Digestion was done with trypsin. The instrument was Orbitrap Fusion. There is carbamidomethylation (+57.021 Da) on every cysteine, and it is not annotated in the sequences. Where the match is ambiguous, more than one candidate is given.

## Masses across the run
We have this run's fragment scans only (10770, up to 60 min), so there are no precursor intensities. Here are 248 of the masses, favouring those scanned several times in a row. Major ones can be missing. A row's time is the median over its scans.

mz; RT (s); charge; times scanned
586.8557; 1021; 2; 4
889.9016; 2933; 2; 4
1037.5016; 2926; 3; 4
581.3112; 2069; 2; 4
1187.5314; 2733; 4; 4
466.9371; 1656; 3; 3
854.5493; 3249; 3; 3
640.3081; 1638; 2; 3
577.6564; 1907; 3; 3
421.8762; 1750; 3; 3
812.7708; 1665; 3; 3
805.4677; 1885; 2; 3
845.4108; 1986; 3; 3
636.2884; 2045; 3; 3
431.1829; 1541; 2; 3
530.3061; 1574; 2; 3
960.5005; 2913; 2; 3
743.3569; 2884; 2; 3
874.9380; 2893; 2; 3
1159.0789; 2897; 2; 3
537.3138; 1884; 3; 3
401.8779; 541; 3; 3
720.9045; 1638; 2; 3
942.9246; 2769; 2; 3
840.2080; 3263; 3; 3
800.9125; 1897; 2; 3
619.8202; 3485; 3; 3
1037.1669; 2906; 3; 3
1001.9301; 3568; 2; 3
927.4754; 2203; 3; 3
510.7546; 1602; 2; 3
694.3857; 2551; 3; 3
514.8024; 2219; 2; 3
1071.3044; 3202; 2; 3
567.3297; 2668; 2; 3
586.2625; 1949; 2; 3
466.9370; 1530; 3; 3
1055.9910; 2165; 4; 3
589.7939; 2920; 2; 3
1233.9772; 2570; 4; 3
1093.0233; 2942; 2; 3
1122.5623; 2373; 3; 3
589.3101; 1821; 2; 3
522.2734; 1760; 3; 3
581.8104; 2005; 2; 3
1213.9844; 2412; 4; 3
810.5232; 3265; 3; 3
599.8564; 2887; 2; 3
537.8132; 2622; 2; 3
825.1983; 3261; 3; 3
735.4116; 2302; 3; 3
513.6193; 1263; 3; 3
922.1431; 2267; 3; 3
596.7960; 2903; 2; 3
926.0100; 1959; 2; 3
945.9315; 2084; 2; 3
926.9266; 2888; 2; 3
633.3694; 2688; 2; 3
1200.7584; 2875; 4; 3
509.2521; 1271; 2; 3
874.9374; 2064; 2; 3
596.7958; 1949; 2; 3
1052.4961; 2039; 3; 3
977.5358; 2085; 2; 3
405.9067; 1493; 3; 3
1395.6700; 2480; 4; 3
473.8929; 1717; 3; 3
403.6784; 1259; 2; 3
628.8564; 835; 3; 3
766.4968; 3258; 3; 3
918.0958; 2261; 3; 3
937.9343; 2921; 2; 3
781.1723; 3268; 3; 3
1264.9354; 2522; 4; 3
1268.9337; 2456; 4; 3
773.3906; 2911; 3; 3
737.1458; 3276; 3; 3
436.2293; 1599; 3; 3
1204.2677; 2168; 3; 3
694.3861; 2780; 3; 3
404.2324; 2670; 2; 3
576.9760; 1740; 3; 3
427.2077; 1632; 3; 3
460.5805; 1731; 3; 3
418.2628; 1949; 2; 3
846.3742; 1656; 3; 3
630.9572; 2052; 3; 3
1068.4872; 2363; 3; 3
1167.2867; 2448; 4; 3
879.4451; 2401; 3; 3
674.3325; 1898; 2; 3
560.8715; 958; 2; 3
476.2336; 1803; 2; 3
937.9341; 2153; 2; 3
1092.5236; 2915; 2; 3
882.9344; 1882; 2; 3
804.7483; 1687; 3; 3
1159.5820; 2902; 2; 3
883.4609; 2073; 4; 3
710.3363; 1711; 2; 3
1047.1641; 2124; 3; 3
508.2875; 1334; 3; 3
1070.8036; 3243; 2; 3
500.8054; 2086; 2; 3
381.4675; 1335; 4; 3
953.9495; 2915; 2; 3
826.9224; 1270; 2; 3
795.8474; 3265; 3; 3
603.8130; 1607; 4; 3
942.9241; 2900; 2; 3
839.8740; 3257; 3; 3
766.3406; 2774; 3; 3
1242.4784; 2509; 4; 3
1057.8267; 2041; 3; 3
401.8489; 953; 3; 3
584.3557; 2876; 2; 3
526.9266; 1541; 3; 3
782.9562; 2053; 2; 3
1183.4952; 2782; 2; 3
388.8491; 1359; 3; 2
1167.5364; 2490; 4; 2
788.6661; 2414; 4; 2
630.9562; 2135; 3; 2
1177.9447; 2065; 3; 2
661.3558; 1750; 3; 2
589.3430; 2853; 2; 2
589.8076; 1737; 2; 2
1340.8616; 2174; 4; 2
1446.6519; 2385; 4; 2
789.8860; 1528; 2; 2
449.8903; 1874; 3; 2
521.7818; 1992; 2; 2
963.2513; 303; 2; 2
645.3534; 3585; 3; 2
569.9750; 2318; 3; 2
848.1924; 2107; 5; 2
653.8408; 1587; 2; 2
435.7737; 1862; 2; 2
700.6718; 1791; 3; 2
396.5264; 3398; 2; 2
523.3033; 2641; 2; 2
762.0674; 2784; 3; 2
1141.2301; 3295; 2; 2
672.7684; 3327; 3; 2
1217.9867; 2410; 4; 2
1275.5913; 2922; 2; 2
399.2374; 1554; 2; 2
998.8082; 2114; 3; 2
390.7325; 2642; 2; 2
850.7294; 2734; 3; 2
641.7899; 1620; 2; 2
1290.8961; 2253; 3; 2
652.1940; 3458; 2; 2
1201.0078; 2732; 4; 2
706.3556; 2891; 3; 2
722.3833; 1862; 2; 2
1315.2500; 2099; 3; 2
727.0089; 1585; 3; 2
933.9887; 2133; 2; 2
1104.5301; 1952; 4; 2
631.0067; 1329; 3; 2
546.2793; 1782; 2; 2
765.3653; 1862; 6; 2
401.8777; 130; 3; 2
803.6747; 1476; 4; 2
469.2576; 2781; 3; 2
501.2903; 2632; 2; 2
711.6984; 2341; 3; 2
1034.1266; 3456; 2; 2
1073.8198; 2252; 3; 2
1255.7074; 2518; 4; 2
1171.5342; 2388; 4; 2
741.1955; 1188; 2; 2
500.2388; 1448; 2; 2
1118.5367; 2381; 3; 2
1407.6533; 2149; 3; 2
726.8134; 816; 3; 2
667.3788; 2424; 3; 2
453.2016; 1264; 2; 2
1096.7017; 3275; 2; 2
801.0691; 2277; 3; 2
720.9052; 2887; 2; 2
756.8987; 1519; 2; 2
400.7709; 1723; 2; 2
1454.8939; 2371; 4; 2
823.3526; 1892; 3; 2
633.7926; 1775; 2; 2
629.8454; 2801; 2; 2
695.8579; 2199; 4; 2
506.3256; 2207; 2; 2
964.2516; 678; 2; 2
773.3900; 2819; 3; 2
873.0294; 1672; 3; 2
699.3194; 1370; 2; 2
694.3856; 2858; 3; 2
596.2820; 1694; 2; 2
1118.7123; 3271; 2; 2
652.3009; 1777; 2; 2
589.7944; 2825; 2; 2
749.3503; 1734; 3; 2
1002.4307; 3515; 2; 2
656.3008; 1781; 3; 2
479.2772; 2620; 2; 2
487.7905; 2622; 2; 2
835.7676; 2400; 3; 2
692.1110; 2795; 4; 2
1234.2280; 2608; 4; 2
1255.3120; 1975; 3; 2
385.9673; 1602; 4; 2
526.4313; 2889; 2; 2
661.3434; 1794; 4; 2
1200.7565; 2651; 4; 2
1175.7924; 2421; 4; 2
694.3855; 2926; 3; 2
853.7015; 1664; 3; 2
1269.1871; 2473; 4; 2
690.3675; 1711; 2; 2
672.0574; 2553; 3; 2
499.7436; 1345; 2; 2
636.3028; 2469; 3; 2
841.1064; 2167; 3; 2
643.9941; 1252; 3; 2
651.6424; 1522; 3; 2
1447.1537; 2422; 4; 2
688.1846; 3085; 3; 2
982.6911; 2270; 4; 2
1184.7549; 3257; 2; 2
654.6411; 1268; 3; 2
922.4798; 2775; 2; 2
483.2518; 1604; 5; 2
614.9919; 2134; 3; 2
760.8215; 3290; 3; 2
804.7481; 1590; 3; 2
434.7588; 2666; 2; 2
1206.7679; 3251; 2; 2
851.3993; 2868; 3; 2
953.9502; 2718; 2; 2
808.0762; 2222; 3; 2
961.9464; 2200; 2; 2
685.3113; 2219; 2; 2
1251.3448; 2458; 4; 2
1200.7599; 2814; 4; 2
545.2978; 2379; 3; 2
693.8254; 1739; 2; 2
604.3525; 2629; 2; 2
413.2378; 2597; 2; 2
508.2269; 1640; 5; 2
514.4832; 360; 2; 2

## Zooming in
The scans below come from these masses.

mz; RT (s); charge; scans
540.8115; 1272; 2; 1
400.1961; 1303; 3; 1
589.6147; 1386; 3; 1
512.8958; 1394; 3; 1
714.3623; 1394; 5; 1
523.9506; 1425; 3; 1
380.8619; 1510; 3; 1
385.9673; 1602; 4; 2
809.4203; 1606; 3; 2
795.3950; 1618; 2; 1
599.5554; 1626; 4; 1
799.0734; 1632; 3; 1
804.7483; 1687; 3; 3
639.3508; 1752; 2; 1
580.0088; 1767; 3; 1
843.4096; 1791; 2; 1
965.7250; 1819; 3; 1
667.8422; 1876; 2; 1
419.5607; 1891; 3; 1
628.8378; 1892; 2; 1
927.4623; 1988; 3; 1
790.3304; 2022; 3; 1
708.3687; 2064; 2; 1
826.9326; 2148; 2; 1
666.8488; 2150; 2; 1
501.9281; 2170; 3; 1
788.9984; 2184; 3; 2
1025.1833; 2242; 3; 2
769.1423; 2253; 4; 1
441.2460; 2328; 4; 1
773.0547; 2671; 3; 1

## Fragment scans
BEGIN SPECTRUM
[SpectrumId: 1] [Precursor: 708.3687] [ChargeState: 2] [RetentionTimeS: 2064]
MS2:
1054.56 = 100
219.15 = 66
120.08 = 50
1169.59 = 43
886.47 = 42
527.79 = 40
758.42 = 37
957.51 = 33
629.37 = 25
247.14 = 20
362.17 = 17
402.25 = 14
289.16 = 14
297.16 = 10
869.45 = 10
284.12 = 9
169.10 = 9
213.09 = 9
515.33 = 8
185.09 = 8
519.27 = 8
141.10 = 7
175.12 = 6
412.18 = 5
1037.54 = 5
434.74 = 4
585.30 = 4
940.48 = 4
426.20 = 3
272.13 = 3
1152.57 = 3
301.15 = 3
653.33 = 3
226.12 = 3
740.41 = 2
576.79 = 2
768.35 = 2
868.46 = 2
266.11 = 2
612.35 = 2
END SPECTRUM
ID: FVDPAQENIINR
Estimated probability: 50%
Also possible: FVDPAQENLINR (50%)
Fragment ions, taking the likeliest candidate: 175.12: y1 +R | 289.16: y2 +N | 402.25: y3 +I | 515.33: y4 +I | 629.37: y5 +N | 758.42: y6 +E | 886.47: y7 +Q | 957.51: y8 +A | 1054.56: y9 +P | 527.79: y9^2 | 1169.59: y10 +D | 585.30: y10^2 | 247.14: b2 +FV | 362.17: b3 +D | 272.13: y2-NH3 | 612.35: y5-NH3 | 740.41: y6-H2O | 868.46: y7-H2O | 869.45: y7-NH3 | 434.74: y7-H2O^2 | 940.48: y8-NH3 | 1037.54: y9-NH3 | 519.27: y9-NH3^2 | 1152.57: y10-NH3 | 576.79: y10-NH3^2 | 219.15: a2 | 141.10: internal-PA-CO | 169.10: internal-PA | 185.09: internal-DP-CO | 213.09: internal-DP | 284.12: internal-DPA | 297.16: internal-PAQ | 412.18: internal-DPAQ | 426.20: internal-PAQE | 653.33: internal-PAQENI | 120.08: F immonium

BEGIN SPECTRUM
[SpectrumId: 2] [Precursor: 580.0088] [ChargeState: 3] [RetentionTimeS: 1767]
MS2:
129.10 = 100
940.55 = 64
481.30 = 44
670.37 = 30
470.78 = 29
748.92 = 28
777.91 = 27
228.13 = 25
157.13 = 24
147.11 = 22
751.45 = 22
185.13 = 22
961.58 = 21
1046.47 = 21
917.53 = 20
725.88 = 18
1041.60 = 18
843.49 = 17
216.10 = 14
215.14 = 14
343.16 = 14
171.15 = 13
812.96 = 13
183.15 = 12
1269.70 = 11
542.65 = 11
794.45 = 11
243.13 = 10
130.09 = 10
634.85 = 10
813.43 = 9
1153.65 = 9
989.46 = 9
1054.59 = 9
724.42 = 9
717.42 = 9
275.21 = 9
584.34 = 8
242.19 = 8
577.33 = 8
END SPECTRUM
ID: IKNLDITPPKETLQK
Estimated probability: 99%
Fragment ions: 147.11: y1 +K | 843.49: y7 | 940.55: y8 +P | 470.78: y8^2 | 1041.60: y9 +T | 1269.70: y11 +DI | 748.92: y13^2 +NL | 812.96: y14^2 +K | 242.19: b2 +IK | 584.34: b5 +NLD | 129.10: y1-H2O | 130.09: y1-NH3 | 343.16: internal-NLD

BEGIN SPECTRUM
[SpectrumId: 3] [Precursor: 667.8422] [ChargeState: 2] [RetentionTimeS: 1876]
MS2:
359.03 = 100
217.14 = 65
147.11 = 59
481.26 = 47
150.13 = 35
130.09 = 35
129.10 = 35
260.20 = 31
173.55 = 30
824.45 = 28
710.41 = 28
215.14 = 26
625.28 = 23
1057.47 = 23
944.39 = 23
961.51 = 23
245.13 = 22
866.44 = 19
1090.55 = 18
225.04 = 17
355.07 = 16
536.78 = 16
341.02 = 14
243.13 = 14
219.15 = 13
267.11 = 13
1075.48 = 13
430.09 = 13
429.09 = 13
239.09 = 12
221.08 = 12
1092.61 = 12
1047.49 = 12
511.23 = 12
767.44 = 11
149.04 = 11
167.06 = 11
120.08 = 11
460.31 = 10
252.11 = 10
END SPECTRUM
ID: MLEHNYSSLLK
Estimated probability: 99%
Fragment ions: 147.11: y1 +K | 260.20: y2 +L | 460.31: y4 +SL | 710.41: y6 +YS | 824.45: y7 +N | 961.51: y8 +H | 481.26: y8^2 | 1090.55: y9 +E | 245.13: b2 +ML | 511.23: b4 +EH | 625.28: b5 +N | 1075.48: b9 | 129.10: y1-H2O | 130.09: y1-NH3 | 536.78: y9-H2O^2 | 944.39: b8-H2O | 1057.47: b9-H2O | 217.14: a2 | 1047.49: a9 | 215.14: internal-LE-CO | 243.13: internal-LE | 252.11: internal-HN | 267.11: internal-EH

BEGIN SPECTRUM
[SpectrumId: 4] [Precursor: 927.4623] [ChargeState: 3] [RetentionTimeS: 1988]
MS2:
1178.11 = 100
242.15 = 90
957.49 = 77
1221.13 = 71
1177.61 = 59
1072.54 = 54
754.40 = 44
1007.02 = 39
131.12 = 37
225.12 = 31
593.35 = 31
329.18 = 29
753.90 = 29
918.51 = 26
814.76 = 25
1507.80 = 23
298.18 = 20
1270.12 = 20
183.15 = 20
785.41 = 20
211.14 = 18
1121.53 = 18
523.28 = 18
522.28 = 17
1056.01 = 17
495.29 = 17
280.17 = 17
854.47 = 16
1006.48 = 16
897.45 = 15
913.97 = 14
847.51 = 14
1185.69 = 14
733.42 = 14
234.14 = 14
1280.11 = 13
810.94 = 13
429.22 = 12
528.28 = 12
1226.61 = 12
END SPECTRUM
ID: LQSPIMVSGNTHYS[+79.9663]PVHEVVPRPR
Estimated probability: 70%
Also possible: LQSPIMVSGNT[+79.9663]HYSPVHEVVPRPR (15%)
Fragment ions, taking the likeliest candidate: 495.29: y8^2 | 1185.69: y10 +PV | 593.35: y10^2 | 1006.48: y17^2 | 1056.01: y18^2 +V | 1121.53: y19^2 +M | 1226.61: y21^2 +PI | 1270.12: y22^2 +S | 242.15: b2 +LQ | 329.18: b3 +S | 913.97: y16-H3PO4^2 | 957.49: y17-H3PO4^2 | 1007.02: y18-H3PO4^2 | 1072.54: y19-H3PO4^2 | 1177.61: y21-H3PO4^2 | 1221.13: y22-H3PO4^2 | 225.12: b2-NH3 | 183.15: internal-PI-CO | 211.14: internal-PI | 280.17: internal-SPI-H2O | 298.18: internal-SPI | 429.22: internal-SPIM | 528.28: internal-PIMVS | 1178.11: y21-H3PO4^2 M+1

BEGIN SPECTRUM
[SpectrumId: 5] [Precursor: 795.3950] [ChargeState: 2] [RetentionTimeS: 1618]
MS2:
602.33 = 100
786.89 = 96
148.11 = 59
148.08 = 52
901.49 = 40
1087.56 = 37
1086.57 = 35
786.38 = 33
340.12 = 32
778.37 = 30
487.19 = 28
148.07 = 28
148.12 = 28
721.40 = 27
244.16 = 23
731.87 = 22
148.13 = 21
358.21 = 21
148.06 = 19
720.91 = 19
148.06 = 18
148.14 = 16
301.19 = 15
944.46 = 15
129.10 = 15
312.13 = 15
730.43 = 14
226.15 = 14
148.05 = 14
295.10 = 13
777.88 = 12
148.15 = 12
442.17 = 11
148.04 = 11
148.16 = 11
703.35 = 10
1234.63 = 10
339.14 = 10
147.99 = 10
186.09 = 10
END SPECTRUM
ID: QGGNFGQGNKPFGGPK
Estimated probability: 99%
Fragment ions: 244.16: y2 +PK | 301.19: y3 +G | 358.21: y4 +G | 602.33: y6 +PF | 730.43: y7 +K | 901.49: y9 +GN | 1086.57: y11 +GQ | 186.09: b2 +QG | 129.10: y1-H2O | 226.15: y2-H2O | 339.14: b4-H2O | 340.12: b4-NH3 | 487.19: b5-NH3 | 786.38: parent-H2O^2 | 786.89: parent-NH3^2

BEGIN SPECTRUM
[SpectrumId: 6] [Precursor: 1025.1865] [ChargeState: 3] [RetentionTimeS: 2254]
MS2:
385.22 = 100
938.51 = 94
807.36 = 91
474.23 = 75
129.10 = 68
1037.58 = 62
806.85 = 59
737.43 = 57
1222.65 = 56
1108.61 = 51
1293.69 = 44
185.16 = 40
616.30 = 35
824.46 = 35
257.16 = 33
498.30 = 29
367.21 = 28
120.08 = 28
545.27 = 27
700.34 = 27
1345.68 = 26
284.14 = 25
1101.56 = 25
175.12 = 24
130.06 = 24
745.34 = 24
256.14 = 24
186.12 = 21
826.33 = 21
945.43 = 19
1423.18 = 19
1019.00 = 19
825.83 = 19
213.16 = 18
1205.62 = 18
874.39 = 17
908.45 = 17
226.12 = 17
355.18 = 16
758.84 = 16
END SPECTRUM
ID: AGKQPSMFQNATFLTSAANAVNSPAAHLTK
Estimated probability: 90%
Fragment ions: 498.30: y4 | 737.43: y7 +PAA | 824.46: y8 +S | 938.51: y9 +N | 1037.58: y10 +V | 1108.61: y11 +A | 1222.65: y12 +N | 1293.69: y13 +A | 257.16: b3 +AGK | 385.22: b4 +Q | 700.34: b7 +PSM | 545.27: b10^2 +FQN | 1019.00: b20^2 | 129.10: y1-H2O | 1205.62: y12-NH3 | 120.08: b3-H2O^2 | 367.21: b4-H2O | 186.12: internal-GK | 226.12: internal-QP

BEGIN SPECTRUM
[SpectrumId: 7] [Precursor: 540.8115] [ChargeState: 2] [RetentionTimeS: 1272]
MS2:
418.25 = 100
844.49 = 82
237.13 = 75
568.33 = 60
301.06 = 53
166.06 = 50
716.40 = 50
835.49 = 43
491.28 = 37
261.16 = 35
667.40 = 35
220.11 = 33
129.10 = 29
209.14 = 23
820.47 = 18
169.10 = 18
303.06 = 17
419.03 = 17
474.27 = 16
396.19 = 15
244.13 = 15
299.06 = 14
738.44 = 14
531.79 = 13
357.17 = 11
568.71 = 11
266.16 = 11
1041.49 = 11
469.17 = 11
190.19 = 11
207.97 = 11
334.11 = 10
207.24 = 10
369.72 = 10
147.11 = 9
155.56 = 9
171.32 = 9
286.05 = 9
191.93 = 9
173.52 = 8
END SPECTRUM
ID: VHKIENVNK
Estimated probability: 99%
Fragment ions: 147.11: y1 +K | 261.16: y2 +N | 474.27: y4 +NV | 716.40: y6 +IE | 844.49: y7 +K | 491.28: y8^2 +H | 237.13: b2 +VH | 820.47: b7 | 129.10: y1-H2O | 244.13: y2-NH3 | 209.14: a2 | 357.17: internal-IEN
Further peaks fit a co-eluting peptide: SGTPAVGAHRK [z=2] - 568.33: y5 | 667.40: y6 | 738.44: y7 | 835.49: y8

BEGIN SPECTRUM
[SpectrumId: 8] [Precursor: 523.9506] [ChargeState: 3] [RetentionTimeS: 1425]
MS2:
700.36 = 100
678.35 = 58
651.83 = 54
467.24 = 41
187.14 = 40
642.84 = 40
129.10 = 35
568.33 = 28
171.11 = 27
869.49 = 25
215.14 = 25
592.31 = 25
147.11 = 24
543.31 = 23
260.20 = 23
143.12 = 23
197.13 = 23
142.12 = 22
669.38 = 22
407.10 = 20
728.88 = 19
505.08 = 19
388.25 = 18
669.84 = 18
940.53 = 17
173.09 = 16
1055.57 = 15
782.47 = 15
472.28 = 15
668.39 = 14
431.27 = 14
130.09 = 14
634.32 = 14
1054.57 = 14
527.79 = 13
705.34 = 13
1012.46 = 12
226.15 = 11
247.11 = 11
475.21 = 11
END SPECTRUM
ID: LTATENASLTHQRK
Estimated probability: 99%
Fragment ions: 147.11: y1 +K | 431.27: y3 +QR | 568.33: y4 +H | 669.38: y5 +T | 782.47: y6 +L | 869.49: y7 +S | 940.53: y8 +A | 1054.57: y9 +N | 527.79: y9^2 | 592.31: y10^2 +E | 642.84: y11^2 +T | 678.35: y12^2 +A | 728.88: y13^2 +T | 215.14: b2 +LT | 129.10: y1-H2O | 130.09: y1-NH3 | 669.84: y12-NH3^2 | 197.13: b2-H2O | 187.14: a2 | 173.09: internal-TA | 1055.57: y9 M+1

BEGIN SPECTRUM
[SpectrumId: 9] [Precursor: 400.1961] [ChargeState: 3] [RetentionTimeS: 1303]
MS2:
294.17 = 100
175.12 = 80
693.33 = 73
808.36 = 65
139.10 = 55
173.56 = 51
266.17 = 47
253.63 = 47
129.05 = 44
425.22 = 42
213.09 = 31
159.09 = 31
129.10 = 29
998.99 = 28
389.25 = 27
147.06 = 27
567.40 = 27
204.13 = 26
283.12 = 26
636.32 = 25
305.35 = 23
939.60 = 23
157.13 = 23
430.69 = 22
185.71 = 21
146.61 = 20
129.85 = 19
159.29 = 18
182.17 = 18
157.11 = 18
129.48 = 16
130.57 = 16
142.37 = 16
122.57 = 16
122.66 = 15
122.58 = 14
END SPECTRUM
ID: RHPDGSCTLR
Estimated probability: 99%
Fragment ions: 175.12: y1 +R | 389.25: y3 +TL | 636.32: y5 +SC | 693.33: y6 +G | 808.36: y7 +D | 294.17: b2 +RH | 253.63: b4^2 +PD | 157.11: y1-H2O | 266.17: a2

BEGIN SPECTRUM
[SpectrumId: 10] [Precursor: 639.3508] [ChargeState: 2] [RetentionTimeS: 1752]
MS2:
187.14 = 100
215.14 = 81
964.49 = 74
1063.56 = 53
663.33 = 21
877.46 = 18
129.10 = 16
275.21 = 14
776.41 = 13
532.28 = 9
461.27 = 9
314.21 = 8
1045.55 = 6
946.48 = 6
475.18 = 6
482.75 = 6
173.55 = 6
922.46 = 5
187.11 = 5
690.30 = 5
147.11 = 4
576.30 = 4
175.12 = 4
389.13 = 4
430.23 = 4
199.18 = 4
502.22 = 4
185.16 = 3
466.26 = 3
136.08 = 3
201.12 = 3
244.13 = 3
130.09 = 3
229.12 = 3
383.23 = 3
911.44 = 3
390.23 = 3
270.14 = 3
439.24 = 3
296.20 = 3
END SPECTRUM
ID: TLVSTLSDADKK
Estimated probability: 99%
Fragment ions: 147.11: y1 +K | 275.21: y2 +K | 390.23: y3 +D | 461.27: y4 +A | 576.30: y5 +D | 663.33: y6 +S | 776.41: y7 +L | 877.46: y8 +T | 439.24: y8^2 | 964.49: y9 +S | 482.75: y9^2 | 1063.56: y10 +V | 532.28: y10^2 | 215.14: b2 +TL | 314.21: b3 +V | 129.10: y1-H2O | 130.09: y1-NH3 | 430.23: y8-H2O^2 | 946.48: y9-H2O | 1045.55: y10-H2O | 296.20: b3-H2O | 383.23: b4-H2O | 187.14: a2 | 187.11: internal-VS | 201.12: internal-LS | 244.13: internal-DK | 389.13: internal-SDAD

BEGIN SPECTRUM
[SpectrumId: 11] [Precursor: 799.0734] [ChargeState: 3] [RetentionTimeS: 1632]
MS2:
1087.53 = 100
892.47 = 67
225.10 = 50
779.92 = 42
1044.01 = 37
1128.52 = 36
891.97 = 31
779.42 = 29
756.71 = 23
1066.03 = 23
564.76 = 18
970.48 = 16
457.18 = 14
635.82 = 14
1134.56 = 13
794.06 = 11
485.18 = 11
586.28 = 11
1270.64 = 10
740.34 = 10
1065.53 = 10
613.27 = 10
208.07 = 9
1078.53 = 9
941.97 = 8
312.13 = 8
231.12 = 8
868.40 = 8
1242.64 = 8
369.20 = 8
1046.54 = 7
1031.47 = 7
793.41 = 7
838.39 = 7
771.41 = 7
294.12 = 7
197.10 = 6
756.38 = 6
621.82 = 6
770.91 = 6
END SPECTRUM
ID: KHN[-17.0265]SYPQPPQPYPAQRPPGPR
Estimated probability: 35%
Fragment ions: 779.42: y14^2 | 891.97: y16^2 +PQ | 1065.53: y19^2 +N[-17.0265]SY | 756.38: y20^3 +H | 613.27: b5 | 838.39: b7 +PQ | 770.91: y14-NH3^2 | 771.41: y14-NH3^2 M+1 | 779.92: y14^2 M+1 | 1066.03: y19^2 M+1

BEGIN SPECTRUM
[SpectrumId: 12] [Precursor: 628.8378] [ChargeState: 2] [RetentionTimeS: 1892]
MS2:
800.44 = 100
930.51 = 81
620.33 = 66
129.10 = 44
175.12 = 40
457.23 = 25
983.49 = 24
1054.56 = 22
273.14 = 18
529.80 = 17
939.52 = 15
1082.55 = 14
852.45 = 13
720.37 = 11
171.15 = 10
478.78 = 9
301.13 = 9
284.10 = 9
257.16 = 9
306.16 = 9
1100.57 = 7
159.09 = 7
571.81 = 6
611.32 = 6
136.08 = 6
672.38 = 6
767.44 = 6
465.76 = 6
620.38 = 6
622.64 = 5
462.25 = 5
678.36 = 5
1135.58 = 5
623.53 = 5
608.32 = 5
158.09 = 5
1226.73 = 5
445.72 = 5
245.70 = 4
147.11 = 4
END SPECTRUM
ID: NWRPQIGMVR
Estimated probability: 99%
Fragment ions: 175.12: y1 +R | 462.25: y4 +GMV | 800.44: y7 +PQI | 478.78: y8^2 +R | 571.81: y9^2 +W | 301.13: b2 +NW | 457.23: b3 +R | 852.45: b7 | 983.49: b8 +M | 1082.55: b9 +V | 158.09: y1-NH3 | 257.16: y2-NH3 | 939.52: y8-NH3 | 284.10: b2-NH3 | 273.14: a2 | 1054.56: a9 | 620.33: parent-NH3^2 | 159.09: W immonium

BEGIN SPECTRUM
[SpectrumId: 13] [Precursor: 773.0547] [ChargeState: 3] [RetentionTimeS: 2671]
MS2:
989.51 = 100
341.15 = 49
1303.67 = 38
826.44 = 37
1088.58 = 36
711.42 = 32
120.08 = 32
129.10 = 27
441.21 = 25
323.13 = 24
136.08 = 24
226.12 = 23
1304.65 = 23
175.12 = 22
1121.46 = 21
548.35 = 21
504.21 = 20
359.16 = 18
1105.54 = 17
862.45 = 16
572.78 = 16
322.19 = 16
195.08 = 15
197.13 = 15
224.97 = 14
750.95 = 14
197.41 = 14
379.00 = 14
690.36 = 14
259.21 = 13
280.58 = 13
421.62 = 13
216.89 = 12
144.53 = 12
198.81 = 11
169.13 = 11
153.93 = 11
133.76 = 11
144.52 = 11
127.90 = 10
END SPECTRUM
ID: ETQYPVAPQSQVYDYILFR
Estimated probability: 99%
Fragment ions: 175.12: y1 +R | 322.19: y2 +F | 548.35: y4 +IL | 711.42: y5 +Y | 826.44: y6 +D | 989.51: y7 +Y | 1088.58: y8 +V | 1303.67: y10 +SQ | 359.16: b3 +ETQ | 341.15: b3-H2O | 504.21: b4-H2O | 169.13: internal-PV-CO | 197.13: internal-PV | 226.12: internal-PQ | 441.21: internal-PQSQ | 120.08: F immonium | 136.08: Y immonium

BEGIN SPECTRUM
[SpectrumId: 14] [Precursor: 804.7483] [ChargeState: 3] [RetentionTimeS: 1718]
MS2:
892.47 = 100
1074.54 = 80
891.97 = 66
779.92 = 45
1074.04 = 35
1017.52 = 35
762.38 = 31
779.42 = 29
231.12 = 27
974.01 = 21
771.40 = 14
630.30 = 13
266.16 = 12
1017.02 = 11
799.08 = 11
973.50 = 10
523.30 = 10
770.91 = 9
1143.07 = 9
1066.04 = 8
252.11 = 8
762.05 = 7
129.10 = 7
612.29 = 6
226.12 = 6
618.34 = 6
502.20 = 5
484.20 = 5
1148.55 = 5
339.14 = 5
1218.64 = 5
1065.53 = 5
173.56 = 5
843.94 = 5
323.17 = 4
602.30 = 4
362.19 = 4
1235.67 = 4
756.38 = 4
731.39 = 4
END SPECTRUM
ID: KHNSYPQPPQPYPAQRPPGPR
Estimated probability: 90%
Fragment ions: 523.30: y5 | 1235.67: y11 | 618.34: y11^2 | 779.42: y14^2 +PPQ | 891.97: y16^2 +PQ | 973.50: y17^2 +Y | 1017.02: y18^2 +S | 1074.04: y19^2 +N | 762.05: y20^3 +H | 266.16: b2 +KH | 630.30: b5 +NSY | 1218.64: y11-NH3 | 770.91: y14-NH3^2 | 1065.53: y19-NH3^2 | 362.19: b3-H2O | 612.29: b5-H2O | 602.30: a5 | 799.08: parent-NH3^3 | 323.17: internal-PQP | 339.14: internal-HNS | 502.20: internal-HNSY | 771.40: y14-NH3^2 M+1 | 779.92: y14^2 M+1 | 892.47: y16^2 M+1 | 974.01: y17^2 M+1 | 1066.04: y19-NH3^2 M+1 | 1074.54: y19^2 M+1

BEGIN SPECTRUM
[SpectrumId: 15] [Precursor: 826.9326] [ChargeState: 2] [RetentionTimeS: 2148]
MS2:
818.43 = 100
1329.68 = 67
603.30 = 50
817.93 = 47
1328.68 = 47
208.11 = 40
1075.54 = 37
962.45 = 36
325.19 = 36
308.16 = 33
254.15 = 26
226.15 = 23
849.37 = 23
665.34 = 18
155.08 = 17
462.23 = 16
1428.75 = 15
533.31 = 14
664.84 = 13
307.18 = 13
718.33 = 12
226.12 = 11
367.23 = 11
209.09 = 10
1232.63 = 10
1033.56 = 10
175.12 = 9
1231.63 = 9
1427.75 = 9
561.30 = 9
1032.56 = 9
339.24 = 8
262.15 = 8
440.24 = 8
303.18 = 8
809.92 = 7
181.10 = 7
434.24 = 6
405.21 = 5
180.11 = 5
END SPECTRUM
ID: QPVPGVLLMDYHQR
Estimated probability: 99%
Fragment ions: 175.12: y1 +R | 303.18: y2 +Q | 440.24: y3 +H | 603.30: y4 +Y | 718.33: y5 +D | 849.37: y6 +M | 962.45: y7 +L | 1075.54: y8 +L | 1231.63: y10 +GV | 1328.68: y11 +P | 664.84: y11^2 | 1427.75: y12 +V | 226.12: b2 +QP | 325.19: b3 +V | 208.11: b2-H2O | 209.09: b2-NH3 | 307.18: b3-H2O | 308.16: b3-NH3 | 405.21: b4-NH3 | 462.23: b5-NH3 | 561.30: b6-NH3 | 1032.56: b10-H2O | 817.93: parent-H2O^2 | 155.08: internal-PG | 254.15: internal-VPG | 367.23: internal-PGVL | 665.34: y11^2 M+1 | 1033.56: b10-H2O M+1 | 1232.63: y10 M+1 | 1329.68: y11 M+1 | 1428.75: y12 M+1

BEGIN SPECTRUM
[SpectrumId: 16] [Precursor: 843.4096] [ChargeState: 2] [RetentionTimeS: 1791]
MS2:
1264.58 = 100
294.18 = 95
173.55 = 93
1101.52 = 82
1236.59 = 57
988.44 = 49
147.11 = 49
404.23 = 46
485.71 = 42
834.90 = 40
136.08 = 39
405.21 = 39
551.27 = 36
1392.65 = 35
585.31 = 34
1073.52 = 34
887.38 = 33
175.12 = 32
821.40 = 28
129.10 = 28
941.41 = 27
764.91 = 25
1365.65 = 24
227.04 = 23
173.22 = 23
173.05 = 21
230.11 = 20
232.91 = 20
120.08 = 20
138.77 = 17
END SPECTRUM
ID: TQQERDETLYQFK
Estimated probability: 99%
Fragment ions: 147.11: y1 +K | 294.18: y2 +F | 585.31: y4 +YQ | 230.11: b2 +TQ | 887.38: b7 | 988.44: b8 +T | 1101.52: b9 +L | 551.27: b9^2 | 1264.58: b10 +Y | 1392.65: b11 +Q | 129.10: y1-H2O | 404.23: y3-H2O | 405.21: y3-NH3 | 485.71: b8-H2O^2 | 1073.52: a9 | 1236.59: a10 | 834.90: parent-NH3^2 | 120.08: F immonium | 136.08: Y immonium

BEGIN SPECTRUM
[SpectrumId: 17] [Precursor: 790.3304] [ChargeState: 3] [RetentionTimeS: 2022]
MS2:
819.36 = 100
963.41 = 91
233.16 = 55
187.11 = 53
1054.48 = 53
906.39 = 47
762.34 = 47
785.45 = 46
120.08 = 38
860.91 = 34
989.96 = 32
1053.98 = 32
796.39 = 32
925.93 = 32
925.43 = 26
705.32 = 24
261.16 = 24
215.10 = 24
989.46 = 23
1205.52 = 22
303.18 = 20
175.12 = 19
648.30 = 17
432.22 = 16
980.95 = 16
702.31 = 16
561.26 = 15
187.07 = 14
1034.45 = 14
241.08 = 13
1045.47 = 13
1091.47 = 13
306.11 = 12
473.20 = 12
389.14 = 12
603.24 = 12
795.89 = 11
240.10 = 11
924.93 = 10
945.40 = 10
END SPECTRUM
ID: DVW[+3.9949]DTVGEEEGGGAGSGGGSEEGAR
Estimated probability: 85%
Fragment ions: 175.12: y1 +R | 303.18: y3 +GA | 432.22: y4 +E | 561.26: y5 +E | 648.30: y6 +S | 705.32: y7 +G | 762.34: y8 +G | 819.36: y9 +G | 963.41: y11 +GS | 1034.45: y12 +A | 1091.47: y13 +G | 1205.52: y15 +GG | 215.10: b2 +DV | 906.39: b8 | 945.40: y11-H2O | 473.20: y11-H2O^2 | 603.24: b5-H2O | 702.31: b6-H2O | 187.11: a2 | 187.07: internal-GE | 306.11: internal-W[+3.9949]D

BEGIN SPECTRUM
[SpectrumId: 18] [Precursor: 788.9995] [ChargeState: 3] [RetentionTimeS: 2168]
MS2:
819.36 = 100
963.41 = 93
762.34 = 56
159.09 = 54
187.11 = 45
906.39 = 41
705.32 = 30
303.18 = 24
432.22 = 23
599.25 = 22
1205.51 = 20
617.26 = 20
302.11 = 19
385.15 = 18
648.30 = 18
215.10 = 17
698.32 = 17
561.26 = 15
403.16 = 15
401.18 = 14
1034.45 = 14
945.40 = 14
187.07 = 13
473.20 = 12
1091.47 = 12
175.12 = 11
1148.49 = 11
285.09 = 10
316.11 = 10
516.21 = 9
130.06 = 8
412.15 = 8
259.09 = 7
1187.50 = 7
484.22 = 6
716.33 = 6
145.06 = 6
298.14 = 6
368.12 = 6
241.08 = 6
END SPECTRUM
Against scan 17, the neutral mass is about 3.99 Da lighter. The peaks in common include scan 17's y6, y7, y8, y9, y11, y12, y13 and y15.
ID: DVWDTVGEEEGGGAGSGGGSEEGAR
Estimated probability: 99%
Fragment ions: 175.12: y1 +R | 303.18: y3 +GA | 432.22: y4 +E | 561.26: y5 +E | 648.30: y6 +S | 705.32: y7 +G | 762.34: y8 +G | 819.36: y9 +G | 906.39: y10 +S | 963.41: y11 +G | 1034.45: y12 +A | 1091.47: y13 +G | 1148.49: y14 +G | 1205.51: y15 +G | 215.10: b2 +DV | 401.18: b3 +W | 516.21: b4 +D | 617.26: b5 +T | 716.33: b6 +V | 945.40: y11-H2O | 473.20: y11-H2O^2 | 1187.50: y15-H2O | 599.25: b5-H2O | 698.32: b6-H2O | 187.11: a2 | 145.06: internal-GS | 187.07: internal-GE | 241.08: internal-EE-H2O | 259.09: internal-EE | 302.11: internal-WD | 316.11: internal-GEE | 385.15: internal-WDT-H2O | 403.16: internal-WDT | 159.09: W immonium

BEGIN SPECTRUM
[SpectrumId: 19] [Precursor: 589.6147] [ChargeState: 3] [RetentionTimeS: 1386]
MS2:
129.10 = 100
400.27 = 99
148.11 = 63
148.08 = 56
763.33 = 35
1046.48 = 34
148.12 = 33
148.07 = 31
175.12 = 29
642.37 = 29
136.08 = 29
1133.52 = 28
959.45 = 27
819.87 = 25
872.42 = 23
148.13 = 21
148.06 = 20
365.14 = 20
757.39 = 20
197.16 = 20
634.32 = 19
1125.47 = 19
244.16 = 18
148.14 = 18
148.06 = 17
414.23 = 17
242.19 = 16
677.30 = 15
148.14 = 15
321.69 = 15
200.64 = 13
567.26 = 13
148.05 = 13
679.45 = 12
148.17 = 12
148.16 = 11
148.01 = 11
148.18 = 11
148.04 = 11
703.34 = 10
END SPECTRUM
ID: KIGDGYSSSDDNQPKR
Estimated probability: 99%
Fragment ions: 175.12: y1 +R | 400.27: y3 +PK | 200.64: y3^2 | 642.37: y5 +NQ | 321.69: y5^2 | 757.39: y6 +D | 872.42: y7 +D | 959.45: y8 +S | 1046.48: y9 +S | 1133.52: y10 +S | 567.26: y10^2 | 677.30: y12^2 +GY | 763.33: y14^2 +GD | 819.87: y15^2 +I | 242.19: b2 +KI | 414.23: b4 +GD | 634.32: b6 +GY | 1125.47: b11 | 703.34: b7-H2O | 136.08: Y immonium

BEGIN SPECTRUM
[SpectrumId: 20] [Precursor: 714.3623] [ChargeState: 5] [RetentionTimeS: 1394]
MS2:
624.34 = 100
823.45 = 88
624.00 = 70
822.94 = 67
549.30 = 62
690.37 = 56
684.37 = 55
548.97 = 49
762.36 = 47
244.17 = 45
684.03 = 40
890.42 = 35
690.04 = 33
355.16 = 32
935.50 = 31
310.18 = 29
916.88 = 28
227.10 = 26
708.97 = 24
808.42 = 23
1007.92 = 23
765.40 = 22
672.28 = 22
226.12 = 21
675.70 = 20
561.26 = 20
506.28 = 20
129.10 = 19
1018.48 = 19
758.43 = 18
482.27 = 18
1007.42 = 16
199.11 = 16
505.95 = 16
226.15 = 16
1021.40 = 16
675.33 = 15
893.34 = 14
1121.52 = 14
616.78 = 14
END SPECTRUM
ID: RAPPRPHKAPAQHAEPQPTPEQQQQSSESQPK
Estimated probability: 90%
Fragment ions: 244.17: y2 +PK | 675.33: y6 | 762.36: y7 +S | 890.42: y8 +Q | 1018.48: y9 +Q | 482.27: b13^3 | 758.43: b14^2 +A | 505.95: b14^3 | 822.94: b15^2 +E | 548.97: b15^3 | 935.50: b17^2 +PQ | 624.00: b17^3 | 690.04: b19^3 +PT | 765.40: b21^3 +PE | 129.10: y1-H2O | 226.15: y2-H2O | 355.16: internal-EPQ | 506.28: b14^3 M+1 | 549.30: b15^3 M+1 | 624.34: b17^3 M+1 | 690.37: b19^3 M+1 | 823.45: b15^2 M+1

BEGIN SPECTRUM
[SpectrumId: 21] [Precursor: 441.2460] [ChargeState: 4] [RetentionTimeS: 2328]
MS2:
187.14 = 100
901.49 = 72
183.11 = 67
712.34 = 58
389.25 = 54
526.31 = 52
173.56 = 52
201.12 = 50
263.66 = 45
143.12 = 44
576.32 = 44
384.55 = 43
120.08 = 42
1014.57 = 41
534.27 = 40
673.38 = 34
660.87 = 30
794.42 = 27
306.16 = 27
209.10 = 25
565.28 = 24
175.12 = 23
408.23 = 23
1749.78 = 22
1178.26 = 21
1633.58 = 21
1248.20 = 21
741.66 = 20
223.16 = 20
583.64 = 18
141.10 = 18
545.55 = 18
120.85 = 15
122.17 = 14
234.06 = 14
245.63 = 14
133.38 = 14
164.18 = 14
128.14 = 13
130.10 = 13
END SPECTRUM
ID: EVTIPAHIDIFHLTR
Estimated probability: 99%
Fragment ions: 175.12: y1 +R | 389.25: y3 +LT | 526.31: y4 +H | 263.66: y4^2 | 673.38: y5 +F | 901.49: y7 +DI | 1014.57: y8 +I | 576.32: y9^2 +H | 384.55: y9^3 | 408.23: y10^3 +A | 794.42: b14^2 | 201.12: a2 | 209.10: internal-AH | 306.16: internal-PAH | 534.27: internal-PAHID | 120.08: F immonium

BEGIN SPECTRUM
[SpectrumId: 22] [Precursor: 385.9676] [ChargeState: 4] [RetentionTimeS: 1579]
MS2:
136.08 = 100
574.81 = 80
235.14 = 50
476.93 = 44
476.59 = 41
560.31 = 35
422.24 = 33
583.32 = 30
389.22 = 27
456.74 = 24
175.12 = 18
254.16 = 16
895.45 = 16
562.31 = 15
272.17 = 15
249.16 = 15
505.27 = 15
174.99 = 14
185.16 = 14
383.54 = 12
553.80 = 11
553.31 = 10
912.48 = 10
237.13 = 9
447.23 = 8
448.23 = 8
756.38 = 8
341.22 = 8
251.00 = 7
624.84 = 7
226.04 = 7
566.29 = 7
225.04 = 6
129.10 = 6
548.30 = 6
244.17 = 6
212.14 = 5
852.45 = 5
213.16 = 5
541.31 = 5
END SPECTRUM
ID: IYVPRPSYHRPR
Estimated probability: 99%
Fragment ions: 175.12: y1 +R | 272.17: y2 +P | 912.48: y7 | 456.74: y7^2 | 583.32: y9^2 +PR | 389.22: y9^3 | 422.24: y10^3 +V | 476.59: y11^3 +Y | 254.16: y2-H2O | 548.30: y4-NH3 | 895.45: y7-NH3 | 448.23: y7-NH3^2 | 574.81: y9-NH3^2 | 249.16: a2 | 136.08: Y immonium | 476.93: y11^3 M+1

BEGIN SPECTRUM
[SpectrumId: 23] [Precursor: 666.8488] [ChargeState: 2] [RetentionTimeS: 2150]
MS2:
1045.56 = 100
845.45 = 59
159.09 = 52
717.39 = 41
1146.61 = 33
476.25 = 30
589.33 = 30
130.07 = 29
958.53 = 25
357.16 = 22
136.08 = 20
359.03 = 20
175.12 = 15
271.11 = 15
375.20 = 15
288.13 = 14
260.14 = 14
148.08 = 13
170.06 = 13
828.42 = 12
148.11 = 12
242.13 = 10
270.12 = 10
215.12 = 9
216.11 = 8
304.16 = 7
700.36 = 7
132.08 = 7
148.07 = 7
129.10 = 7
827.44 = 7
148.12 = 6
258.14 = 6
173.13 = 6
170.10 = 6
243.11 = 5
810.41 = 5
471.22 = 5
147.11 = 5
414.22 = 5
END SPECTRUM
ID: WTSLQQLTAER
Estimated probability: 99%
Fragment ions: 175.12: y1 +R | 304.16: y2 +E | 375.20: y3 +A | 476.25: y4 +T | 589.33: y5 +L | 717.39: y6 +Q | 845.45: y7 +Q | 958.53: y8 +L | 1045.56: y9 +S | 1146.61: y10 +T | 288.13: b2 +WT | 700.36: y6-NH3 | 827.44: y7-H2O | 828.42: y7-NH3 | 414.22: y7-H2O^2 | 270.12: b2-H2O | 357.16: b3-H2O | 260.14: a2 | 159.09: W immonium

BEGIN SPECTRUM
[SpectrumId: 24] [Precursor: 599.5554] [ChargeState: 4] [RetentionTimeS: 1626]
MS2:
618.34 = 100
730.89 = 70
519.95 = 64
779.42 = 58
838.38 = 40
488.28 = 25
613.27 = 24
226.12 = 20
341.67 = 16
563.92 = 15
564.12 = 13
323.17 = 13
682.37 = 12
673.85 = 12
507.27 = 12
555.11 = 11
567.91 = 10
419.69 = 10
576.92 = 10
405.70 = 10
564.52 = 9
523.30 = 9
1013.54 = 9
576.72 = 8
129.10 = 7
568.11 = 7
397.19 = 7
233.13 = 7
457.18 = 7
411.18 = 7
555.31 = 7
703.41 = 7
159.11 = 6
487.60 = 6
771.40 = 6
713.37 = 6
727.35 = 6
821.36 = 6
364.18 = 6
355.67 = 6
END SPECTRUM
ID: no peptide assigned

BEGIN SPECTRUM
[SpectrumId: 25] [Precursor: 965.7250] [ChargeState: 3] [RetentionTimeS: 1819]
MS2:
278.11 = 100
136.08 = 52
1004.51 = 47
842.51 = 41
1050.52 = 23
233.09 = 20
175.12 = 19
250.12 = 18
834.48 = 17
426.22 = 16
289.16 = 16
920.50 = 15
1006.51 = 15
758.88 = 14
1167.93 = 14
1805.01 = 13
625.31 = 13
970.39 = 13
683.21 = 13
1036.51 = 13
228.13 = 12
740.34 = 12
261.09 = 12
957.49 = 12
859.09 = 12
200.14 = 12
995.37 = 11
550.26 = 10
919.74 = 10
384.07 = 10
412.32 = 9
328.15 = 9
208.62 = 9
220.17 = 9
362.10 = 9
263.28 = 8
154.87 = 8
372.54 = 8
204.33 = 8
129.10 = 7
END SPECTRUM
ID: YNIGLDETSSEEENNNDDDDAQHNR isolated at M+1
Estimated probability: 75%
Also possible: YNIGLDETSSEEEN[+0.9840]NNDDDDAQHNR (5%)
Fragment ions, taking the likeliest candidate: 175.12: y1 +R | 289.16: y2 +N | 426.22: y3 +H | 625.31: y5 +AQ | 740.34: y6 +D | 970.39: y8 +DD | 278.11: b2 +YN | 261.09: b2-NH3 | 250.12: a2 | 136.08: Y immonium

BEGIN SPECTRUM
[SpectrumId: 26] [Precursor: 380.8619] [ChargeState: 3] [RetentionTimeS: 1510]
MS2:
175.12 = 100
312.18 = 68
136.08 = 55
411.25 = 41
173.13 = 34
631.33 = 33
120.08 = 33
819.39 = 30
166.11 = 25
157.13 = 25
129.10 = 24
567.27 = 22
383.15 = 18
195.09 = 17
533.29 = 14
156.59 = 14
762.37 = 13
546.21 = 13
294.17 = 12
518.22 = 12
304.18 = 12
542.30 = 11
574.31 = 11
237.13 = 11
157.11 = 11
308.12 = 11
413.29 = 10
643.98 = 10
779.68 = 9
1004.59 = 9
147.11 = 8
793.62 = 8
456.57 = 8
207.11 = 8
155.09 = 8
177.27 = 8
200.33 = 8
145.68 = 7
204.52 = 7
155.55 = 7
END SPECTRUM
ID: ALHGMGYVHR
Estimated probability: 99%
Fragment ions: 175.12: y1 +R | 312.18: y2 +H | 156.59: y2^2 | 411.25: y3 +V | 574.31: y4 +Y | 631.33: y5 +G | 762.37: y6 +M | 819.39: y7 +G | 567.27: b6 | 157.11: y1-H2O | 294.17: y2-H2O | 304.18: b3-H2O | 157.13: a2 | 195.09: internal-HG | 237.13: internal-VH | 383.15: internal-HGMG | 136.08: Y immonium

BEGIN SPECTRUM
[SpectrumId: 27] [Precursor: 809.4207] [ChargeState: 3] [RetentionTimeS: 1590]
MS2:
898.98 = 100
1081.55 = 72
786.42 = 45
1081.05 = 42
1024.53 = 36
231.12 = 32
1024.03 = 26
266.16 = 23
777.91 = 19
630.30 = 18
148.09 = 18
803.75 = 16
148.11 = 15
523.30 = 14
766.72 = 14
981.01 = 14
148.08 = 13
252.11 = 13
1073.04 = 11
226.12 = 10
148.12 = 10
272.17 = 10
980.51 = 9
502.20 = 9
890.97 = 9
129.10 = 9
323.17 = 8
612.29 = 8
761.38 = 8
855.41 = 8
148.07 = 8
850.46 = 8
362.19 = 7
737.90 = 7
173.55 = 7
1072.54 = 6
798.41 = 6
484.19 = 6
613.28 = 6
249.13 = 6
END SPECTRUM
ID: KHNSYPQPPQPYPAQR[+14.0157]PPGPR
Estimated probability: 35%
Fragment ions: 272.17: y2 +PR | 523.30: y5 +PPG | 737.90: y13^2 | 786.42: y14^2 +P | 850.46: y15^2 +Q | 898.98: y16^2 +P | 980.51: y17^2 +Y | 1024.03: y18^2 +S | 1081.05: y19^2 +N | 766.72: y20^3 +H | 266.16: b2 +KH | 630.30: b5 +NSY | 855.41: b7 +PQ | 777.91: y14-NH3^2 | 1072.54: y19-NH3^2 | 249.13: b2-NH3 | 362.19: b3-H2O | 612.29: b5-H2O | 803.75: parent-NH3^3 | 226.12: internal-PQ | 252.11: internal-HN | 323.17: internal-PQP | 502.20: internal-HNSY | 981.01: y17^2 M+1 | 1024.53: y18^2 M+1 | 1073.04: y19-NH3^2 M+1 | 1081.55: y19^2 M+1

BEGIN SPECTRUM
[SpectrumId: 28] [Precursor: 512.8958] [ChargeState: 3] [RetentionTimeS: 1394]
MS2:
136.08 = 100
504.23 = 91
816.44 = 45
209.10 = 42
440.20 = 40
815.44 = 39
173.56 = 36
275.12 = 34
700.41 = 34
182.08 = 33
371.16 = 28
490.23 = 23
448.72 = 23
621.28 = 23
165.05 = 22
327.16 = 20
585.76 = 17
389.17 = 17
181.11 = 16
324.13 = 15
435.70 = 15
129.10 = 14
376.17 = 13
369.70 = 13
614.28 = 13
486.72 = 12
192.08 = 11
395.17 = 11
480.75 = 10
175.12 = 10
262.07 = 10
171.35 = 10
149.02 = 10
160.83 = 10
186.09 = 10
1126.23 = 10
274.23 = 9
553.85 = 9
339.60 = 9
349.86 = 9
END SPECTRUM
ID: HHNPQHQQYANY
Estimated probability: 99%
Fragment ions: 182.08: y1 +Y | 275.12: b2 +HH | 389.17: b3 +N | 614.28: b5 +PQ | 376.17: b6^2 +H | 440.20: b7^2 +Q | 504.23: b8^2 +Q | 585.76: b9^2 +Y | 621.28: b10^2 +A | 371.16: b3-H2O | 186.09: internal-AN | 136.08: Y immonium

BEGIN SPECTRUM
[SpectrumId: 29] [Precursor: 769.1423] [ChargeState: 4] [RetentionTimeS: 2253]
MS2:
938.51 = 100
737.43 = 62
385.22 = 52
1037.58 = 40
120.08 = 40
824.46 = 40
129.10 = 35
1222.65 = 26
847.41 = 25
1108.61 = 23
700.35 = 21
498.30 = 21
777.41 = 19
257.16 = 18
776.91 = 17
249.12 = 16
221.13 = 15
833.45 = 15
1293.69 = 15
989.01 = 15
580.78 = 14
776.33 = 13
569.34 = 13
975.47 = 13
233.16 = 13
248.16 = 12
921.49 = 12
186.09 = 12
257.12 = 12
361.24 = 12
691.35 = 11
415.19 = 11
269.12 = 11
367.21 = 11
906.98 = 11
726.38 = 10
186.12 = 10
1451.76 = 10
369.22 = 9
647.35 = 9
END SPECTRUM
The same neutral mass as scan 6, at another charge and at about the same time. Recurring here: that scan's y4, y7, y8, y9, y10, y11, y12 and y13.
ID: AGKQPSMFQNATFLTSAANAVNSPAAHLTK
Estimated probability: 99%
Fragment ions: 248.16: y2 +TK | 361.24: y3 +L | 498.30: y4 +H | 569.34: y5 +A | 737.43: y7 +PA | 369.22: y7^2 | 824.46: y8 +S | 938.51: y9 +N | 1037.58: y10 +V | 1108.61: y11 +A | 1222.65: y12 +N | 1293.69: y13 +A | 647.35: y13^2 | 1451.76: y15 +SA | 726.38: y15^2 | 776.91: y16^2 +T | 833.45: y17^2 +L | 906.98: y18^2 +F | 257.16: b3 +AGK | 385.22: b4 +Q | 700.35: b7 +PSM | 847.41: b8 +F | 975.47: b9 +Q | 580.78: b11^2 +NA | 129.10: y1-H2O | 921.49: y9-NH3 | 120.08: b3-H2O^2 | 367.21: b4-H2O | 186.09: internal-NA | 186.12: internal-GK | 221.13: internal-TF-CO | 249.12: internal-TF | 257.12: internal-AAN | 415.19: internal-QNAT | 777.41: y16^2 M+1

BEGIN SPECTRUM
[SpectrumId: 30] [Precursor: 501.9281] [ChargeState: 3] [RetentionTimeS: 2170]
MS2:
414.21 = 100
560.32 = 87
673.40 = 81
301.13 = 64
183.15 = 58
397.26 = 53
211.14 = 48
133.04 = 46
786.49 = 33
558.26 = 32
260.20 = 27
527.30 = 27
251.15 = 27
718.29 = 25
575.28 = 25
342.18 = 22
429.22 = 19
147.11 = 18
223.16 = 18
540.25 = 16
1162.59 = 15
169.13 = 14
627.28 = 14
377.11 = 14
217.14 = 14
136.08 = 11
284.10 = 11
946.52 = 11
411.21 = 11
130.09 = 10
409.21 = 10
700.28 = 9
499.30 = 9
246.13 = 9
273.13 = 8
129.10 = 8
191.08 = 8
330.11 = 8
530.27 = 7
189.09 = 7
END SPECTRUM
ID: PLMSECLLYHIK
Estimated probability: 99%
Fragment ions: 147.11: y1 +K | 260.20: y2 +I | 397.26: y3 +H | 560.32: y4 +Y | 673.40: y5 +L | 786.49: y6 +L | 946.52: y7 +C | 1162.59: y9 +SE | 211.14: b2 +PL | 342.18: b3 +M | 429.22: b4 +S | 558.26: b5 +E | 718.29: b6 +C | 129.10: y1-H2O | 130.09: y1-NH3 | 411.21: b4-H2O | 540.25: b5-H2O | 700.28: b6-H2O | 183.15: a2 | 530.27: a5 | 223.16: internal-HI-CO | 251.15: internal-HI | 273.13: internal-YH-CO | 301.13: internal-YH | 377.11: internal-SEC | 414.21: internal-LYH | 527.30: internal-LLYH | 133.04: C(cam) immonium | 136.08: Y immonium

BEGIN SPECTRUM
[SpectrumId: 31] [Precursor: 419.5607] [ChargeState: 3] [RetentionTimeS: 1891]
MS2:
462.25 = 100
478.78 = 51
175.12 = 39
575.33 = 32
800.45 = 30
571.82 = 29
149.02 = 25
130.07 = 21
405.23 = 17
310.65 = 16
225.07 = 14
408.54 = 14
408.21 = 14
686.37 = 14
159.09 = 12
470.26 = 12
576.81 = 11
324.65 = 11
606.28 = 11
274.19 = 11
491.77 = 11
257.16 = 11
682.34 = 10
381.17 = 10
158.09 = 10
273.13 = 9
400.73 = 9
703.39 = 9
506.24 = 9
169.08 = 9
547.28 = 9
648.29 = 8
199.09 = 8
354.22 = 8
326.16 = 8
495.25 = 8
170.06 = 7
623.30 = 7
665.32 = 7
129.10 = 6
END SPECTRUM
Same neutral mass as scan 12, at another charge and at about the same time. Shared peaks include that scan's y1, y4, y7, y8^2 and y9^2.
ID: NWRPQIGMVR
Estimated probability: 99%
Fragment ions: 175.12: y1 +R | 274.19: y2 +V | 405.23: y3 +M | 462.25: y4 +G | 575.33: y5 +I | 703.39: y6 +Q | 800.45: y7 +P | 400.73: y7^2 | 478.78: y8^2 +R | 571.82: y9^2 +W | 682.34: b5 | 158.09: y1-NH3 | 257.16: y2-NH3 | 686.37: y6-NH3 | 470.26: y8-NH3^2 | 665.32: b5-NH3 | 273.13: a2 | 159.09: W immonium

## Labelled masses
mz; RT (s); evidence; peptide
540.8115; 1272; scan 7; VHKIENVNK
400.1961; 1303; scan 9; RHPDGSCTLR
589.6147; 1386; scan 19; KIGDGYSSSDDNQPKR
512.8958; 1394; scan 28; HHNPQHQQYANY
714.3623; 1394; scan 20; RAPPRPHKAPAQHAEPQPTPEQQQQSSESQPK
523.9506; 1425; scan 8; LTATENASLTHQRK
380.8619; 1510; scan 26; ALHGMGYVHR
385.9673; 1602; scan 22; IYVPRPSYHRPR
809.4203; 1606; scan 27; KHNSYPQPPQPYPAQR[+14.0157]PPGPR (only a guess)
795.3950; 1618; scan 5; QGGNFGQGNKPFGGPK
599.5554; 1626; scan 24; unlabelled
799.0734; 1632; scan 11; KHN[-17.0265]SYPQPPQPYPAQRPPGPR (only a guess)
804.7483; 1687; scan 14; KHNSYPQPPQPYPAQRPPGPR
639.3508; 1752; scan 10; TLVSTLSDADKK
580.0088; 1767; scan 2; IKNLDITPPKETLQK
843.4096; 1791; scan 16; TQQERDETLYQFK
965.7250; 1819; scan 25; YNIGLDETSSEEENNNDDDDAQHNR isolated at M+1 (uncertain)
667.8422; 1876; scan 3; MLEHNYSSLLK
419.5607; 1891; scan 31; NWRPQIGMVR
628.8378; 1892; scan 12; NWRPQIGMVR
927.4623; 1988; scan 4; LQSPIMVSGNTHYS[+79.9663]PVHEVVPRPR (site uncertain)
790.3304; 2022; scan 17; DVW[+3.9949]DTVGEEEGGGAGSGGGSEEGAR
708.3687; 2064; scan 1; FVDPAQENIINR (I or L uncertain)
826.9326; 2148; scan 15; QPVPGVLLMDYHQR
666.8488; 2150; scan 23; WTSLQQLTAER
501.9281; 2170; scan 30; PLMSECLLYHIK
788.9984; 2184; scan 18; DVWDTVGEEEGGGAGSGGGSEEGAR
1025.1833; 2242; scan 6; AGKQPSMFQNATFLTSAANAVNSPAAHLTK
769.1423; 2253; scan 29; AGKQPSMFQNATFLTSAANAVNSPAAHLTK
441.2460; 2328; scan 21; EVTIPAHIDIFHLTR
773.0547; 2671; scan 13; ETQYPVAPQSQVYDYILFR